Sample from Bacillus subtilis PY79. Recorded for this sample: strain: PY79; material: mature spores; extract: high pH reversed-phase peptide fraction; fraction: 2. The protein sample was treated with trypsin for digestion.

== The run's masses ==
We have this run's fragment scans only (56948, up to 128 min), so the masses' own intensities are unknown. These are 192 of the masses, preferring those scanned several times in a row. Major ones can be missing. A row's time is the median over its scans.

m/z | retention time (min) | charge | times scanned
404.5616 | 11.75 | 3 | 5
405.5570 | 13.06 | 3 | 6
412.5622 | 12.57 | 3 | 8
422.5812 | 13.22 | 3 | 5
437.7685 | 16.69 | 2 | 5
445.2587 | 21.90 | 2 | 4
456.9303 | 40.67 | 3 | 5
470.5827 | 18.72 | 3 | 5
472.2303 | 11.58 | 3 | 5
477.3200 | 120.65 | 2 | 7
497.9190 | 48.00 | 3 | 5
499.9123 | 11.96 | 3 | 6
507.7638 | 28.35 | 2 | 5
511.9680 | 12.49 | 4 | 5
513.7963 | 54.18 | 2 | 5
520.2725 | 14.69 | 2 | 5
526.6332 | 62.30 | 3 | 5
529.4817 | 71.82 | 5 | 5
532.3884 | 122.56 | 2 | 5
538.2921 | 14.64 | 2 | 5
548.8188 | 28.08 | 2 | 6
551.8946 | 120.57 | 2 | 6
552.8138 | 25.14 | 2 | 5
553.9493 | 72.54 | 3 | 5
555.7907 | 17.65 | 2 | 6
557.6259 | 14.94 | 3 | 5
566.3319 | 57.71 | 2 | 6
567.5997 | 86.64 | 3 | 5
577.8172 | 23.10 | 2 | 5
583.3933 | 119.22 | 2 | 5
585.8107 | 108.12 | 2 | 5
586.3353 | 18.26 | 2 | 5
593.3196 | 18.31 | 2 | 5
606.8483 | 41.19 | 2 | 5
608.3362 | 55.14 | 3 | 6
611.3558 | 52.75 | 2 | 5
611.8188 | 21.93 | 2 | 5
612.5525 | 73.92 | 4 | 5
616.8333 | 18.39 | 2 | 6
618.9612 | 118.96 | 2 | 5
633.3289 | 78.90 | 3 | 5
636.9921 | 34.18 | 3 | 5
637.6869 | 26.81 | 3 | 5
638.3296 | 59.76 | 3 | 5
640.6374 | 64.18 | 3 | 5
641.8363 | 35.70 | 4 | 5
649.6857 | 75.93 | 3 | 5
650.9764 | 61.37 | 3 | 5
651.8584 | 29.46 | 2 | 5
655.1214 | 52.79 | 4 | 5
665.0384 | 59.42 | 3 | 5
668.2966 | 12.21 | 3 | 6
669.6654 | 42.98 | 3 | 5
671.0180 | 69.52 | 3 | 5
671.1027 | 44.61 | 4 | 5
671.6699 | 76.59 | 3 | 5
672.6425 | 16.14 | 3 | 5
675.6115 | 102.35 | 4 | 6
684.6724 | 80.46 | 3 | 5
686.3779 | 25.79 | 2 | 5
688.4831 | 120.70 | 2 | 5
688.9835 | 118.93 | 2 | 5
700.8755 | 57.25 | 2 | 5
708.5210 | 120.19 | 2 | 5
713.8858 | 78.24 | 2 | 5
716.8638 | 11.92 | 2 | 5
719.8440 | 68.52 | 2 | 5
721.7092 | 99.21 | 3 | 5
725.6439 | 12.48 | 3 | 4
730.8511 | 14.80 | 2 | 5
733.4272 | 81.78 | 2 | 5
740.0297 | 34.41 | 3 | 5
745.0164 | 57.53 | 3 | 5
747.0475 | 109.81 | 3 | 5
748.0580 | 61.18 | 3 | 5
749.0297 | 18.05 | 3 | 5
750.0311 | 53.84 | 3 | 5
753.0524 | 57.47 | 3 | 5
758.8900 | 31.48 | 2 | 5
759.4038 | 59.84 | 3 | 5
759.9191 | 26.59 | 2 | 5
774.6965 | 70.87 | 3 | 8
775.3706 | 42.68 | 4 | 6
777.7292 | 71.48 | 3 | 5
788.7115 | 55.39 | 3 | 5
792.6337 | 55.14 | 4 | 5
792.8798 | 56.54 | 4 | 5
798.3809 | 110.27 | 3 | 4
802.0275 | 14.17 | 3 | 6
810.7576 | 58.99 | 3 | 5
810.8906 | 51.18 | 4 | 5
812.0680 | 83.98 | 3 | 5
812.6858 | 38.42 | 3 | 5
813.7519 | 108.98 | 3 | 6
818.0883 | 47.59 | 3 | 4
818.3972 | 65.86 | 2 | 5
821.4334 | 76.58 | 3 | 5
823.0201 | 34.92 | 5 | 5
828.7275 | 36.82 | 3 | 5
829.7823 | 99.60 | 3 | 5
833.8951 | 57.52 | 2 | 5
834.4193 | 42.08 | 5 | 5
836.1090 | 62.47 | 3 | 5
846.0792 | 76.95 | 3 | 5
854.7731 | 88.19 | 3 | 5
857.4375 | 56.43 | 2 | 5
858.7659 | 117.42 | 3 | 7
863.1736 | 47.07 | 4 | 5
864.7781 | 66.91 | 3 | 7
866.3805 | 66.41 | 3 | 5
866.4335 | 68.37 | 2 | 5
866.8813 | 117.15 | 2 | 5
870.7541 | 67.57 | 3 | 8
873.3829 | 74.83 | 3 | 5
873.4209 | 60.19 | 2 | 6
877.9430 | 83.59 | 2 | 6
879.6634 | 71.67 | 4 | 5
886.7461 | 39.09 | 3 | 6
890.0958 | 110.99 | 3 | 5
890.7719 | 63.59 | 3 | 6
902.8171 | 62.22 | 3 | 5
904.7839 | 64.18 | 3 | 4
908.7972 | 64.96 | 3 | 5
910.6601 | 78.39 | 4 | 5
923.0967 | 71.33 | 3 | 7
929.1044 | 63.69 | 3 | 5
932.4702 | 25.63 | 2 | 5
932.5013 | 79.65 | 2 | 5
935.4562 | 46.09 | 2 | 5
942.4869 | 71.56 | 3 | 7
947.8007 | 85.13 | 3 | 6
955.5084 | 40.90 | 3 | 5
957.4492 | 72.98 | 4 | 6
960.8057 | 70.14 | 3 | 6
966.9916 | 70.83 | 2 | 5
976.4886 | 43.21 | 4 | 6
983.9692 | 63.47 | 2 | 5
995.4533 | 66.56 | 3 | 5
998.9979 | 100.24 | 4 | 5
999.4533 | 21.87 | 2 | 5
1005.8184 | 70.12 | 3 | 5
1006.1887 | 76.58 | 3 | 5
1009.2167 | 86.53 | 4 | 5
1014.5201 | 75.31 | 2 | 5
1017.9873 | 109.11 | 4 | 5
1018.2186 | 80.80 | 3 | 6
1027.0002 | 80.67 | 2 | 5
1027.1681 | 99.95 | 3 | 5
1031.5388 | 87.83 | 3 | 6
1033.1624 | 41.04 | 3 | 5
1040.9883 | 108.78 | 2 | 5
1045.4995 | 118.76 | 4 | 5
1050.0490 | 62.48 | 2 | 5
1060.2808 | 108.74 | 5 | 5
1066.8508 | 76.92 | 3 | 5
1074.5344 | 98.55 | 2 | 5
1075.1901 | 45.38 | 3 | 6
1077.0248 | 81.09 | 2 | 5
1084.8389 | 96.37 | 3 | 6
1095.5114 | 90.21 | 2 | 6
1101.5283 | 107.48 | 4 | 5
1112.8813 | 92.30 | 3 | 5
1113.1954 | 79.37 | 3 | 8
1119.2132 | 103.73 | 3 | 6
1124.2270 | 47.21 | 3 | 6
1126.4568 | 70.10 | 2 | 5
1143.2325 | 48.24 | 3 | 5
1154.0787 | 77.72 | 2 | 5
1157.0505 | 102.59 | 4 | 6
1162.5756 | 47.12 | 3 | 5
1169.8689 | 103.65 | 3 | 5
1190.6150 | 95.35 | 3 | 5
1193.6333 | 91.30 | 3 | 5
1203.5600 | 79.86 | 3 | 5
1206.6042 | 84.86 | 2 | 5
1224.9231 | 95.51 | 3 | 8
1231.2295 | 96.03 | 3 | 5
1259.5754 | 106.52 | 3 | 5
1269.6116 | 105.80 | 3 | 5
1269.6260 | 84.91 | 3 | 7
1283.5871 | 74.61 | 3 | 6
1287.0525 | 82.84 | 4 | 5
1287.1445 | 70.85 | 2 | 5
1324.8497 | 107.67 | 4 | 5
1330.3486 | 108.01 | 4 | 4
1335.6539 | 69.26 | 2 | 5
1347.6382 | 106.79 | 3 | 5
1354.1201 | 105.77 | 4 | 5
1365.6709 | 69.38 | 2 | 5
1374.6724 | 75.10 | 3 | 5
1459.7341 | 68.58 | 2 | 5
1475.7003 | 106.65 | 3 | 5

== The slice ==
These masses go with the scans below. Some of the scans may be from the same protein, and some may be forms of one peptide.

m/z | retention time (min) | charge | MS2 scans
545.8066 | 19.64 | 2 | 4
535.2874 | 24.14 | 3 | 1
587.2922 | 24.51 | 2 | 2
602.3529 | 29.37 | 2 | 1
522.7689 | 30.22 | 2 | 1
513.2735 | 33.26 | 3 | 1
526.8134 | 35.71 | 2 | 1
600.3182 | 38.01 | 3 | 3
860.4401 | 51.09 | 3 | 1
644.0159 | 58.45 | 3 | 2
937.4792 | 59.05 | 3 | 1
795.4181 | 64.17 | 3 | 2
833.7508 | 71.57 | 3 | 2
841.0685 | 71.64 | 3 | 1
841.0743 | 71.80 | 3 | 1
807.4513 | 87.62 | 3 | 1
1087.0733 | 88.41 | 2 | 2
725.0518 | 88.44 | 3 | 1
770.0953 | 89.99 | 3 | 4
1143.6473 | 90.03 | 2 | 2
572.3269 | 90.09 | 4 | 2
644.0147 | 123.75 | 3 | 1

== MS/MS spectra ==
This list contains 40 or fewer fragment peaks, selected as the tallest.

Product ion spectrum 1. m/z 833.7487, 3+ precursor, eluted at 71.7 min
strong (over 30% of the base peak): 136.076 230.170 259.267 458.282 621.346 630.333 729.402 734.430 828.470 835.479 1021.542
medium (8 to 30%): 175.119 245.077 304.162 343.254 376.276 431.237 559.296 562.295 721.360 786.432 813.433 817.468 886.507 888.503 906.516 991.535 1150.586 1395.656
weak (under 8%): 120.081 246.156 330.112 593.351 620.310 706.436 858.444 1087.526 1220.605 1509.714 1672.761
Annotation: {"Y immonium": 136.08, "y1+": 175.12, "cleaved tag": 230.17, "DE internal": 245.08, "y2+": 246.16, "b1+": 343.25, "y4+": 431.24, "b2+": 458.28, "y5+": 559.30, "a3+": 593.35, "b3+": 621.35, "y6+": 630.33, "a4+": 706.44, "y7+": 729.40, "b4+": 734.43, "b5-H2O+": 817.47, "y8+": 828.47, "b5+": 835.48, "b6-H2O+": 888.50, "b6+": 906.52, "y9+": 991.54, "b7+": 1021.54, "b8+": 1150.59, "y11+": 1220.61}
ID: [TMT6plex]-IDYLTADEEDNYVVAQANAR - firm

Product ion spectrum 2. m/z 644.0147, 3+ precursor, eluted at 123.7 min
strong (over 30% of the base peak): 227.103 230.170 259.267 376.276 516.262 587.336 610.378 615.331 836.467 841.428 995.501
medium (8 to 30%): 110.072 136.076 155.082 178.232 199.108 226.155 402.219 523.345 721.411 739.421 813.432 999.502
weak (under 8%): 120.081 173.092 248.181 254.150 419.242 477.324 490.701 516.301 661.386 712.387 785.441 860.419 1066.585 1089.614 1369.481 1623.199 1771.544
Annotation: {"F immonium": 120.08, "PG internal": 155.08, "PE-CO internal": 199.11, "PE internal": 227.10, "cleaved tag": 230.17, "PGV internal": 254.15, "y1+": 376.28, "b2+": 402.22, "b3+": 516.26, "y2+": 523.35, "a4+": 587.34, "y3+": 610.38, "b4+": 615.33, "b5+": 712.39, "y4-H2O+": 721.41, "y4+": 739.42, "a6+": 813.43, "y5+": 836.47, "b6+": 841.43, "b8+": 995.50, "y8+": 1089.61}
ID: [TMT6plex]-GDNVPEPGVPESFK[TMT6plex] - firm

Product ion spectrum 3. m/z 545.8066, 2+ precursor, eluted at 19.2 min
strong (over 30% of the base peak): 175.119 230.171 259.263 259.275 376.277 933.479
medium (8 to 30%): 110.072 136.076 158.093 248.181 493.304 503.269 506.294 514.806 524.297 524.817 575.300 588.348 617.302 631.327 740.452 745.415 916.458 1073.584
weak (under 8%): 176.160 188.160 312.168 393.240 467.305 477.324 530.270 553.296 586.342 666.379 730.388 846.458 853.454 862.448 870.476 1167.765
Annotation: {"y1-NH3+": 158.09, "y1+": 175.12, "cleaved tag": 230.17, "b3+": 530.27, "b4+": 631.33, "b5+": 730.39}
ID: [TMT6plex]-GENTVVSR - good

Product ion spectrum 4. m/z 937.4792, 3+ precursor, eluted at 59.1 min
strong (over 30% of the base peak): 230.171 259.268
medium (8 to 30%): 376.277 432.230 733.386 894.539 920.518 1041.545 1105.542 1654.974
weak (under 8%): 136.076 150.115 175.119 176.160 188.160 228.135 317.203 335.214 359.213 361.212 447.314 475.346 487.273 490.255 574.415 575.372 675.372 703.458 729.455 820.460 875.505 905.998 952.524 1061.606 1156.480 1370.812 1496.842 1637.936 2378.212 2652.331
Annotation: {"Y immonium": 136.08, "cleaved tag": 230.17, "b1+": 317.20, "y1+": 376.28, "b2+": 432.23, "y2+": 475.35, "y3+": 574.42, "y4+": 703.46, "y6+": 875.51, "y8+": 1061.61, "b8+": 1156.48, "y11+": 1370.81, "y13-NH3+": 1637.94, "y13+": 1654.97}
ID: [TMT6plex]-SN[Deamidated]QGTC[Carbamidomethyl]YN[Deamidated]QRPIVSVGDEVVK[TMT6plex] - good

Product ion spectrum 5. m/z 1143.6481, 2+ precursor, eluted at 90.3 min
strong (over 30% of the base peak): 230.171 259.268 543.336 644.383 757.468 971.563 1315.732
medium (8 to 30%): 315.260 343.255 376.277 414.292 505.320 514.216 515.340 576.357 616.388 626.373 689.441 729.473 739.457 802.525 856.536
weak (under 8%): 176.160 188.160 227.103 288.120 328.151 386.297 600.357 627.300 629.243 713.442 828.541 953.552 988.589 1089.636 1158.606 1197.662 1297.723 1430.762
Annotation: {"PE internal": 227.10, "cleaved tag": 230.17, "ETG internal": 288.12, "a1+": 315.26, "PET internal": 328.15, "b1+": 343.26, "y1+": 376.28, "a2+": 386.30, "b2+": 414.29, "y2+": 505.32, "PETGE internal": 514.22, "a3+": 515.34, "b3+": 543.34, "y3+": 576.36, "a4+": 616.39, "b4-H2O+": 626.37, "PETGEI internal": 627.30, "b4+": 644.38, "y4+": 689.44, "a5+": 729.47, "b5-H2O+": 739.46, "b5+": 757.47, "y5+": 802.53, "a6+": 828.54, "b6+": 856.54, "b7-H2O+": 953.55, "b7+": 971.56, "y7+": 988.59, "y8+": 1089.64, "b9+": 1197.66, "y10-H2O+": 1297.72, "y10+": 1315.73, "y11+": 1430.76}
ID: [TMT6plex]-LAETLVDPETGEILAEK[TMT6plex] - firm

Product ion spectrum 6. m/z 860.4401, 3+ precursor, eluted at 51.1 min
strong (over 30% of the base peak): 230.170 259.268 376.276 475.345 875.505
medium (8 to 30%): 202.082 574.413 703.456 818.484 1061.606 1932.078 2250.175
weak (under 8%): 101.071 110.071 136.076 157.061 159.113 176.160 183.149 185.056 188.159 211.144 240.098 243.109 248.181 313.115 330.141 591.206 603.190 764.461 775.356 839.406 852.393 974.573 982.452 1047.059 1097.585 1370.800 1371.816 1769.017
Compared with scan 4, this peptide measures about 231.12 Da lighter. Recurring here: that scan's y1+, y2+, y3+, y4+, y6+, y8+ and y11+.
Annotation: {"Q immonium": 101.07, "Y immonium": 136.08, "PI-CO internal": 183.15, "b2-NH3+": 185.06, "b2+": 202.08, "PI internal": 211.14, "cleaved tag": 230.17, "NQ internal": 243.11, "b3-NH3+": 313.12, "b3+": 330.14, "y1+": 376.28, "y2+": 475.35, "y3+": 574.41, "y4+": 703.46, "y5+": 818.48, "y6+": 875.51, "y7+": 974.57, "y8+": 1061.61, "y11+": 1370.80, "y14+": 1769.02, "y15+": 1932.08, "y18+": 2250.18}
ID: SNQGTC[Carbamidomethyl]YNQRPIVSVGDEVVK[TMT6plex] - firm

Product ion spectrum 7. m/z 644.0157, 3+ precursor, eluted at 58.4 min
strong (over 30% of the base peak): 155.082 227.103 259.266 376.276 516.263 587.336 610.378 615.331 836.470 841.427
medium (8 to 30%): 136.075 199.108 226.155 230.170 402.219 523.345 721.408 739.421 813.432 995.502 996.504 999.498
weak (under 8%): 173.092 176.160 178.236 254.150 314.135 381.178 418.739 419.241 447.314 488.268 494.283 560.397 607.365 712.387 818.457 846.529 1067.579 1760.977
Same precursor as scan 2, but 65 min earlier. Shared peaks include that scan's b5+, b6+, b8+, y1+, y2+, y3+, y4+ and y5+.
Annotation: {"PG internal": 155.08, "PE-CO internal": 199.11, "PE internal": 227.10, "cleaved tag": 230.17, "PGV internal": 254.15, "PES internal": 314.14, "y1+": 376.28, "PEPG internal": 381.18, "b2+": 402.22, "y5++": 418.74, "y5++ M+1": 419.24, "a3+": 488.27, "b3+": 516.26, "y2+": 523.35, "a4+": 587.34, "y3+": 610.38, "b4+": 615.33, "b5+": 712.39, "y4-H2O+": 721.41, "y4+": 739.42, "a6+": 813.43, "y5-H2O+": 818.46, "y5+": 836.47, "b6+": 841.43, "b8+": 995.50}
ID: [TMT6plex]-GDNVPEPGVPESFK[TMT6plex] - firm

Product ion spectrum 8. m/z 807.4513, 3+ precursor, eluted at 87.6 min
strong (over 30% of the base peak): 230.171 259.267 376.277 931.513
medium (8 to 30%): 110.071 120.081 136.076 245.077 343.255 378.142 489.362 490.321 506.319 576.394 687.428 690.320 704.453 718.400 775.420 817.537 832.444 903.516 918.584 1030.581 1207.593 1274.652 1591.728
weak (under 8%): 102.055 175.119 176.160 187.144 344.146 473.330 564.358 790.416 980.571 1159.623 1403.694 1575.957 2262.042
Annotation: {"E immonium": 102.06, "Y immonium": 136.08, "cleaved tag": 230.17, "ED internal": 245.08, "b1+": 343.26, "VED internal": 344.15, "y1+": 376.28, "y2+": 489.36, "b2+": 506.32, "y3+": 576.39, "y4-NH3+": 687.43, "y4+": 704.45, "b4+": 718.40, "b5+": 775.42, "y5+": 817.54, "b6+": 832.44, "a7+": 903.52, "y6+": 918.58, "b7+": 931.51, "b8+": 1030.58, "b9+": 1159.62, "b10+": 1274.65, "b11+": 1403.69}
ID: [TMT6plex]-LYPN[Deamidated]GGVVEDEVTLQSIK[TMT6plex] - firm

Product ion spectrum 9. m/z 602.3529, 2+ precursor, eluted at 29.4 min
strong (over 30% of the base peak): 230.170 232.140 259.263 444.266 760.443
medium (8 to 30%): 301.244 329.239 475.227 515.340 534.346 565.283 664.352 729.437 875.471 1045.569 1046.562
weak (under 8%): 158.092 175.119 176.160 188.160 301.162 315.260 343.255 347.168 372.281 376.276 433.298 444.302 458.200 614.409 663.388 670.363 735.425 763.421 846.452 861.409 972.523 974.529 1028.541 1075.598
Annotation: {"cleaved tag": 230.17, "a1+": 301.24, "b1+": 329.24, "y1+": 376.28, "y2+": 433.30, "b2+": 444.27, "y3+": 534.35, "y4+": 663.39, "b4+": 670.36, "y5+": 760.44, "y6+": 875.47}
ID: [TMT6plex]-VDPETGK[TMT6plex] - firm
Probable co-eluting peptide: [TMT6plex]-ITAVDQDGR/2 at m/z 602.33, with y1+ 175.12, y2+ 232.14, y3+ 347.17, b2+ 444.30, y4+ 475.23, b3+ 515.34, b4+ 614.41, b5+ 729.44, y8+ 861.41, b7+ 972.52

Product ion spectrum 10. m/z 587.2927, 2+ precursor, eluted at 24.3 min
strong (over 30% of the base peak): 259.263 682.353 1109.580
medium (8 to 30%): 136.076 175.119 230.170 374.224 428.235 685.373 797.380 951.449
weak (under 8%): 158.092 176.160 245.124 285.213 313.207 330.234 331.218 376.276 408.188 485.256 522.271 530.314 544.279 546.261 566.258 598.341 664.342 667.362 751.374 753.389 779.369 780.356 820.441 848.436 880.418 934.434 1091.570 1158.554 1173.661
Annotation: {"Y immonium": 136.08, "y1-NH3+": 158.09, "y1+": 175.12, "cleaved tag": 230.17, "y2-NH3+": 245.12, "y3-NH3+": 408.19, "b2-CH4SO+": 428.24, "b3-CH4SO+": 485.26, "b4-CH4SO+": 598.34, "y6-H2O+": 664.34, "y6+": 682.35, "b5-CH4SO+": 685.37, "y7-H2O+": 779.37, "y7-NH3+": 780.36, "y7+": 797.38, "b6-CH4SO+": 848.44}
ID: [TMT6plex]-M[Oxidation]N[Deamidated]GLSYSR - fair

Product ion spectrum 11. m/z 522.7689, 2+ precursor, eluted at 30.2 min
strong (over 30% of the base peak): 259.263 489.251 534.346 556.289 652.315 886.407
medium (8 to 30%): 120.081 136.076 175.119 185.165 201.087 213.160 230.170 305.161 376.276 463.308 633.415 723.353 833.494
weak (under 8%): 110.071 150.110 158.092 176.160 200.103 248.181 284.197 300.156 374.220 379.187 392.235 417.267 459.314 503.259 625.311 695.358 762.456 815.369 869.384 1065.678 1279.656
Annotation: {"F immonium": 120.08, "Y immonium": 136.08, "y1-NH3+": 158.09, "y1+": 175.12, "cleaved tag": 230.17, "y2-NH3+": 305.16, "b2+": 374.22, "b3+": 489.25, "y4+": 556.29, "b4+": 652.32, "a5+": 695.36, "b5+": 723.35}
ID: [TMT6plex]-SGN[Deamidated]YAFR - firm

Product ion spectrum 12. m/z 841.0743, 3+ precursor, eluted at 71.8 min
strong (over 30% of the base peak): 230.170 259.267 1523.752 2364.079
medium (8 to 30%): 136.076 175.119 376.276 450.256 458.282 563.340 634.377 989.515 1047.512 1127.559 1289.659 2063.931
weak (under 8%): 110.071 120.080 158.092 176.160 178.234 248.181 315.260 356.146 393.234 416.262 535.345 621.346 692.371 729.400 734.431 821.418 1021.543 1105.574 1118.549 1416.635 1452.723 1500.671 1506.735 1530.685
Annotation: {"Y immonium": 136.08, "y1-NH3+": 158.09, "y1+": 175.12, "cleaved tag": 230.17, "a1+": 315.26, "b2+": 458.28, "b3+": 621.35, "y7+": 729.40, "b4+": 734.43, "b7+": 1021.54, "y10+": 1105.57, "b10+": 1416.64, "y13+": 1500.67, "b11+": 1530.69, "y18+": 2063.93}
ID: [TMT6plex]-IDYLTADEEDNYVVAQANAR plus a sodium ion in place of a proton (+21.982 Da), site not determined - tentative

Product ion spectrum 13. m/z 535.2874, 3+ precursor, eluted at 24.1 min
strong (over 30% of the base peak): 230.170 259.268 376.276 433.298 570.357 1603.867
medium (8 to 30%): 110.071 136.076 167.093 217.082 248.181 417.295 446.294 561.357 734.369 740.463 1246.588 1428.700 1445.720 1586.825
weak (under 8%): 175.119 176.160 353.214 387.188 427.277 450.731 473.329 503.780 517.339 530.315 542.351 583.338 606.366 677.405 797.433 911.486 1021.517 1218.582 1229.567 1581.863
Annotation: {"Y immonium": 136.08, "cleaved tag": 230.17, "y1+": 376.28, "y3+": 561.36, "y5+": 797.43, "y8+": 1218.58}
ID: [TMT6plex]-RYEEVDGQK[TMT6plex] and a sodium ion in place of a proton (+21.982 Da), position not fixed by the fragments - tentative

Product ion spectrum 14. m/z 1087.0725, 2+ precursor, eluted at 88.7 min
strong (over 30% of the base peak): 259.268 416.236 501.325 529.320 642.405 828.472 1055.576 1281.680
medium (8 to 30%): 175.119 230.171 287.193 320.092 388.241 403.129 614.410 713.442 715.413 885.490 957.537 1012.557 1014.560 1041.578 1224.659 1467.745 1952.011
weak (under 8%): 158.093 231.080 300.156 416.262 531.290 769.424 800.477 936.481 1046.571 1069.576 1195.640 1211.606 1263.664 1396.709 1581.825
Annotation: {"y1-NH3+": 158.09, "y1+": 175.12, "cleaved tag": 230.17, "b1+": 287.19, "LAD internal": 300.16, "a2+": 388.24, "b2+": 416.24, "y4+": 416.26, "a3+": 501.33, "b3+": 529.32, "a4+": 614.41, "b4+": 642.41, "b5+": 713.44, "y7+": 715.41, "a6+": 800.48, "b6+": 828.47, "b7+": 885.49, "y9+": 957.54, "a9+": 1041.58, "b9+": 1069.58, "y12-CH4SO+": 1224.66, "y13-CH4SO+": 1281.68, "y14-CH4SO+": 1396.71, "y15-CH4SO+": 1467.75}
ID: [TMT6plex]-GEILADGPSM[Oxidation]ELGELALGR - firm

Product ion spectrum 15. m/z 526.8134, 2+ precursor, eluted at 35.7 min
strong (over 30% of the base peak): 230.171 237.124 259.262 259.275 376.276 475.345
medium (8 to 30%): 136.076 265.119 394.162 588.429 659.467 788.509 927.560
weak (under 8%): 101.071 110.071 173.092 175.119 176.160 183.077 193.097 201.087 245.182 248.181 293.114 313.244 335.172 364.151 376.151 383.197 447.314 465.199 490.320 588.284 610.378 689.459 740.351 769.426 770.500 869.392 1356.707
Annotation: {"Y immonium": 136.08, "EA-CO internal": 173.09, "EA-H2O internal": 183.08, "EA internal": 201.09, "cleaved tag": 230.17, "a2+": 237.12, "b2+": 265.12, "YE internal": 293.11, "YEA internal": 364.15, "b3-H2O+": 376.15, "y1+": 376.28, "b3+": 394.16, "b4+": 465.20, "y2+": 475.35, "y3+": 588.43, "y4+": 659.47, "y5-H2O+": 770.50, "y5+": 788.51}
ID: TYEAIVK[TMT6plex] - firm

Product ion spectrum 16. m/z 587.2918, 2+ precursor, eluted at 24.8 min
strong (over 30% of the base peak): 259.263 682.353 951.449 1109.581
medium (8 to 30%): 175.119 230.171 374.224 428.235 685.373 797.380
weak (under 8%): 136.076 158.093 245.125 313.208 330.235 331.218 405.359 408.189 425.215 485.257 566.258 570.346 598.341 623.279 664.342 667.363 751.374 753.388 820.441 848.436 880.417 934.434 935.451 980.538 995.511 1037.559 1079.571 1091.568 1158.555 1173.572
Annotation: {"Y immonium": 136.08, "y1-NH3+": 158.09, "y1+": 175.12, "cleaved tag": 230.17, "y2-NH3+": 245.13, "y3-NH3+": 408.19, "y3+": 425.22, "b2-CH4SO+": 428.24, "b3-CH4SO+": 485.26, "b4-CH4SO+": 598.34, "y6-H2O+": 664.34, "y6+": 682.35, "b5-CH4SO+": 685.37, "y7+": 797.38, "b6-CH4SO+": 848.44, "precursor+": 1173.57}
ID: [TMT6plex]-M[Oxidation]N[Deamidated]GLSYSR - firm

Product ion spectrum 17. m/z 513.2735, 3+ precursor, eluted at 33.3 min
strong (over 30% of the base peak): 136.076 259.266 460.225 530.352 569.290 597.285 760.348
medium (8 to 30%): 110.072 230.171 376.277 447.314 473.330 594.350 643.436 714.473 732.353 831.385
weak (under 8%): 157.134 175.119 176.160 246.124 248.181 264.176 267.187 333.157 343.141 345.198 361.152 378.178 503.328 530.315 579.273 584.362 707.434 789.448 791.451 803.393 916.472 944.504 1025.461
Annotation: {"H immonium": 110.07, "Y immonium": 136.08, "cleaved tag": 230.17, "b1+": 345.20, "y1+": 376.28, "y2+": 447.31, "b2+": 460.23, "y3-CH4SO+": 530.35, "a3+": 569.29, "b3-H2O+": 579.27, "y3+": 594.35, "b3+": 597.29, "y4-CH4SO+": 643.44, "y4+": 707.43, "y5-CH4SO+": 714.47, "a4+": 732.35, "b4+": 760.35, "a5+": 803.39, "b5+": 831.39}
ID: [TMT6plex]-DDHYAIM[Oxidation]AK[TMT6plex] - firm

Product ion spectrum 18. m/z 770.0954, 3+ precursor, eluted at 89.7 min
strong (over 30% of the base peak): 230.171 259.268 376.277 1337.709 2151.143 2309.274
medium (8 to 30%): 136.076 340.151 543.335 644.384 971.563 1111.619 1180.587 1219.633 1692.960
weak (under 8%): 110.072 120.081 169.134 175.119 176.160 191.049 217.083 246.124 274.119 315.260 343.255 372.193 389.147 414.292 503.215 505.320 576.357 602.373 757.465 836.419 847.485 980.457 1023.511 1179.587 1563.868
Compared with scan 5, the neutral mass is about 21.98 Da heavier. The peaks in common include scan 5's b2+, b3+, b4+, b5+, b7+, y1+, y2+ and y3+. Shifted by that mass: that scan's b9+ to 1219.63, y10+ to 1337.71.
Annotation: {"cleaved tag": 230.17, "a1+": 315.26, "b1+": 343.26, "y1+": 376.28, "b2+": 414.29, "y2+": 505.32, "b3+": 543.34, "y3+": 576.36, "b4+": 644.38, "b5+": 757.47, "b7+": 971.56, "b9+": 1219.63, "y10+": 1337.71}
ID: [TMT6plex]-LAETLVDPETGEILAEK[TMT6plex] plus a sodium ion in place of a proton (+21.982 Da), site not determined - good

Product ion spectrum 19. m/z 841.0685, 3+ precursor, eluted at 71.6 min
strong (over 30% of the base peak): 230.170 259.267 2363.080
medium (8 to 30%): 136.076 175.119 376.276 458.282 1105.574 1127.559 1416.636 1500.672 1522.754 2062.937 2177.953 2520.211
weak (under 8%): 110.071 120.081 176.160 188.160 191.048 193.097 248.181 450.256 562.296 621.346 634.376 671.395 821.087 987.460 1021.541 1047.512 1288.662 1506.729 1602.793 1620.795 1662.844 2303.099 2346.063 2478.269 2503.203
Annotation: {"Y immonium": 136.08, "y1+": 175.12, "cleaved tag": 230.17, "b2+": 458.28, "b3+": 621.35, "b7+": 1021.54, "y10+": 1105.57, "b10+": 1416.64, "y13+": 1500.67}
ID: [TMT6plex]-IDYLTADEEDNYVVAQANAR and a sodium ion in place of a proton (+21.982 Da), position not fixed by the fragments - tentative

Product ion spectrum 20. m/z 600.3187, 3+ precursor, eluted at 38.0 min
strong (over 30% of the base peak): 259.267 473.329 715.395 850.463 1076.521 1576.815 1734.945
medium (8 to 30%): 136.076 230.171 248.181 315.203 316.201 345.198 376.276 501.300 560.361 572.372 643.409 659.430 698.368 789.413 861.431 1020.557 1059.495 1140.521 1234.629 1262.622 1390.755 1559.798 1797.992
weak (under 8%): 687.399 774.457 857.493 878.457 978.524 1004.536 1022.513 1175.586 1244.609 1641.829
Annotation: {"Y immonium": 136.08, "cleaved tag": 230.17, "b1+": 345.20, "y1+": 376.28, "y2+": 473.33, "b2+": 501.30, "y3+": 560.36, "a3+": 572.37, "y4+": 659.43, "a4+": 687.40, "b4-NH3+": 698.37, "b4+": 715.40, "y5+": 774.46, "a5+": 850.46, "y6-CH4SO+": 857.49, "b5-NH3+": 861.43, "b5+": 878.46, "y7-CH4SO+": 1020.56, "b7-CH4SO+": 1076.52, "b7+": 1140.52, "b8-CH4SO+": 1175.59, "b9-CH4SO+": 1262.62, "y10-CH4SO+": 1390.76}
ID: [TMT6plex]-N[Deamidated]RVDYM[Oxidation]DVSPK[TMT6plex] - firm

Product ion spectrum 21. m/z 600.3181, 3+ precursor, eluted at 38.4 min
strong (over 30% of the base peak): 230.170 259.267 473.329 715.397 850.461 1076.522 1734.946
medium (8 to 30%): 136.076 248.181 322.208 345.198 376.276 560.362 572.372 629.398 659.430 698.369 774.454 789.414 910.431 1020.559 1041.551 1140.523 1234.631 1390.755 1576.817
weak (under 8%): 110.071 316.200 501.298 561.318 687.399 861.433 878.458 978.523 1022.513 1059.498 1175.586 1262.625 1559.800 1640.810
Same precursor as scan 20 and at about the same time. Shared peaks include scan 20's b4+, b5+, b7+, y1+, y2+, y3+, y4+ and y5+.
Annotation: {"Y immonium": 136.08, "cleaved tag": 230.17, "b1+": 345.20, "y1+": 376.28, "y2+": 473.33, "b2+": 501.30, "y3+": 560.36, "a3+": 572.37, "y4+": 659.43, "a4+": 687.40, "b4-NH3+": 698.37, "b4+": 715.40, "y5+": 774.45, "a5+": 850.46, "b5-NH3+": 861.43, "b5+": 878.46, "y7-CH4SO+": 1020.56, "b7-CH4SO+": 1076.52, "b7+": 1140.52, "b8-CH4SO+": 1175.59, "b9-CH4SO+": 1262.63, "y10-CH4SO+": 1390.76}
ID: [TMT6plex]-N[Deamidated]RVDYM[Oxidation]DVSPK[TMT6plex] - firm

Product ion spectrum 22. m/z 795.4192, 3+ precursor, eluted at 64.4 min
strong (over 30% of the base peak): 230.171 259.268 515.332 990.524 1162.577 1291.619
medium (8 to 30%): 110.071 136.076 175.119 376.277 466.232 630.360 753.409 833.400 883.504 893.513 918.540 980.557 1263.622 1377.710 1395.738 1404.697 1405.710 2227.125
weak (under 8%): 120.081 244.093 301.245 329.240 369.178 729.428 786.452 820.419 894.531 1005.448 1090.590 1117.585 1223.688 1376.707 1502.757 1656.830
Annotation: {"F immonium": 120.08, "y1+": 175.12, "cleaved tag": 230.17, "N[Deamidated]Q internal": 244.09, "a1+": 301.25, "b1+": 329.24, "PGVN[Deamidated] internal": 369.18, "PPGVN[Deamidated] internal": 466.23, "y4+": 515.33, "y5+": 630.36, "y6+": 729.43, "y7+": 786.45, "y8+": 883.50, "y9+": 980.56, "b6+": 990.52, "b8+": 1162.58, "a9+": 1263.62, "b9+": 1291.62, "a10+": 1376.71, "y13-NH3+": 1377.71, "b10+": 1404.70, "b10+ M+1": 1405.71}
ID: [TMT6plex]-VFNREDGDELPPGVN[Deamidated]QLVR - firm

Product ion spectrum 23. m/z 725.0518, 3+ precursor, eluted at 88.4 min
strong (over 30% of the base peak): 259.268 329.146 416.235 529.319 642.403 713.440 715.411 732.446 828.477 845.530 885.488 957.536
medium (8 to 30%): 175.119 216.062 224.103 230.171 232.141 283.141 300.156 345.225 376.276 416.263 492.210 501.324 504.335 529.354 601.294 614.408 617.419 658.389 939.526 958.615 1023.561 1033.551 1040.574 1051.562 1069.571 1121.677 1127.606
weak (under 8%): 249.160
Same neutral mass as scan 14, in a different charge state and at about the same time. Recurring here: that scan's b4+, b5+, b7+, b9+, y1+, y4+, y7+ and y9+.
Annotation: {"y1+": 175.12, "cleaved tag": 230.17, "y2+": 232.14, "LAD internal": 300.16, "y3+": 345.23, "b2+": 416.24, "y4+": 416.26, "a3+": 501.32, "b3+": 529.32, "a4+": 614.41, "b4+": 642.40, "y6+": 658.39, "b5+": 713.44, "y7+": 715.41, "b7+": 885.49, "y9-H2O+": 939.53, "y9+": 957.54, "y10-CH4SO+": 1040.57, "b9-H2O+": 1051.56, "b9+": 1069.57, "y11-CH4SO+": 1127.61}
ID: [TMT6plex]-GEILADGPSM[Oxidation]ELGELALGR - firm

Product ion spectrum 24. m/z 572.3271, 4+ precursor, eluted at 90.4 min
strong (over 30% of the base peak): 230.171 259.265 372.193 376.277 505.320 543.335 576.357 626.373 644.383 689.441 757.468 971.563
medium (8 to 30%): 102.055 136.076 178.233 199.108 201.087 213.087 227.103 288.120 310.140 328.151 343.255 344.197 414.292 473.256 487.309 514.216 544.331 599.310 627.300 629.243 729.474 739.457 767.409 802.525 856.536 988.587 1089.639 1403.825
The same neutral mass as scan 5, at another charge and at about the same time. Shared peaks include that scan's b7+, y1+, y2+, y3+, y4+, y5+, y7+ and y8+.
Annotation: {"E immonium": 102.06, "PE-CO internal": 199.11, "AE internal": 201.09, "DP internal": 213.09, "PE internal": 227.10, "cleaved tag": 230.17, "ETG internal": 288.12, "PET-H2O internal": 310.14, "PET internal": 328.15, "b1+": 343.26, "y1+": 376.28, "b2+": 414.29, "y2-H2O+": 487.31, "y2+": 505.32, "PETGE internal": 514.22, "b3+": 543.34, "y3+": 576.36, "b4-H2O+": 626.37, "PETGEI internal": 627.30, "b4+": 644.38, "y4+": 689.44, "a5+": 729.47, "b5-H2O+": 739.46, "b5+": 757.47, "y5+": 802.53, "b6+": 856.54, "b7+": 971.56, "y7+": 988.59, "y8+": 1089.64}
ID: [TMT6plex]-LAETLVDPETGEILAEK[TMT6plex] - firm

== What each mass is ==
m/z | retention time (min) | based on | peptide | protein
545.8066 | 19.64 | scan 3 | [TMT6plex]-GENTVVSR | rpoB
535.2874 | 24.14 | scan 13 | [TMT6plex]-RYEEVDGQK[TMT6plex] with a sodium ion in place of a proton (+21.982 Da); the site is not settled (only a guess) | rpoB, if the peptide is right
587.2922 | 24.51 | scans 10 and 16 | [TMT6plex]-M[Oxidation]N[Deamidated]GLSYSR | rplT
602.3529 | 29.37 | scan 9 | [TMT6plex]-VDPETGK[TMT6plex] | rpoB
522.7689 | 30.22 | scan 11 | [TMT6plex]-SGN[Deamidated]YAFR | rplT
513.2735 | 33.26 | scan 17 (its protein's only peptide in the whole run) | [TMT6plex]-DDHYAIM[Oxidation]AK[TMT6plex] | ythA (rests on one peptide)
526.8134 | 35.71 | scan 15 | TYEAIVK[TMT6plex] | rpoB
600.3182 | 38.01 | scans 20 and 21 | [TMT6plex]-N[Deamidated]RVDYM[Oxidation]DVSPK[TMT6plex] | rpoB
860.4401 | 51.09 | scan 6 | SNQGTC[Carbamidomethyl]YNQRPIVSVGDEVVK[TMT6plex] | rpoB
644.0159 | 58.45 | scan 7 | [TMT6plex]-GDNVPEPGVPESFK[TMT6plex] | rpoB
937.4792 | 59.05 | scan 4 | [TMT6plex]-SN[Deamidated]QGTC[Carbamidomethyl]YN[Deamidated]QRPIVSVGDEVVK[TMT6plex] | rpoB
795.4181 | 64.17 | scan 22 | [TMT6plex]-VFNREDGDELPPGVN[Deamidated]QLVR | rpoB
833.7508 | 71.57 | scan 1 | [TMT6plex]-IDYLTADEEDNYVVAQANAR | rpoB
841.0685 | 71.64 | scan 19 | [TMT6plex]-IDYLTADEEDNYVVAQANAR plus a sodium ion in place of a proton (+21.982 Da), site not determined (only a guess) | rpoB, if the peptide is right
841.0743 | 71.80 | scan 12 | [TMT6plex]-IDYLTADEEDNYVVAQANAR with a sodium ion in place of a proton (+21.982 Da) (unlocalised) (only a guess) | rpoB, if the peptide is right
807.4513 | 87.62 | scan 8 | [TMT6plex]-LYPN[Deamidated]GGVVEDEVTLQSIK[TMT6plex] | rpoB
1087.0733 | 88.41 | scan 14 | [TMT6plex]-GEILADGPSM[Oxidation]ELGELALGR | rpoB
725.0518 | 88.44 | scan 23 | [TMT6plex]-GEILADGPSM[Oxidation]ELGELALGR | rpoB
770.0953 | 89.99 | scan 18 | [TMT6plex]-LAETLVDPETGEILAEK[TMT6plex] plus a sodium ion in place of a proton (+21.982 Da), site not determined | rpoB
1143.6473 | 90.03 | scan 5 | [TMT6plex]-LAETLVDPETGEILAEK[TMT6plex] | rpoB
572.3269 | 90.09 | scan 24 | [TMT6plex]-LAETLVDPETGEILAEK[TMT6plex] | rpoB
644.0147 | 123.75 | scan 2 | [TMT6plex]-GDNVPEPGVPESFK[TMT6plex] | rpoB

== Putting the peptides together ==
- Scans 1, 2, 3, 4, 5, 6, 7, 8, 9, 14, 15, 18, 20, 21, 22, 23 and 24: 11 peptides of DNA-directed RNA polymerase subunit beta (rpoB, P37870). These scans cover residues 290-306, 331-348, 550-556, 561-580, 598-616, 718-757, 892-910 and 1109-1129 of its 1193 residues. Scans 12, 13 and 19 may belong here too.
- Scans 11 and 16: 2 peptides of Large ribosomal subunit protein bL20 (rplT, P55873). These scans cover residues 42-48 and 71-78 of its 119 residues. Scan 10 may belong here too.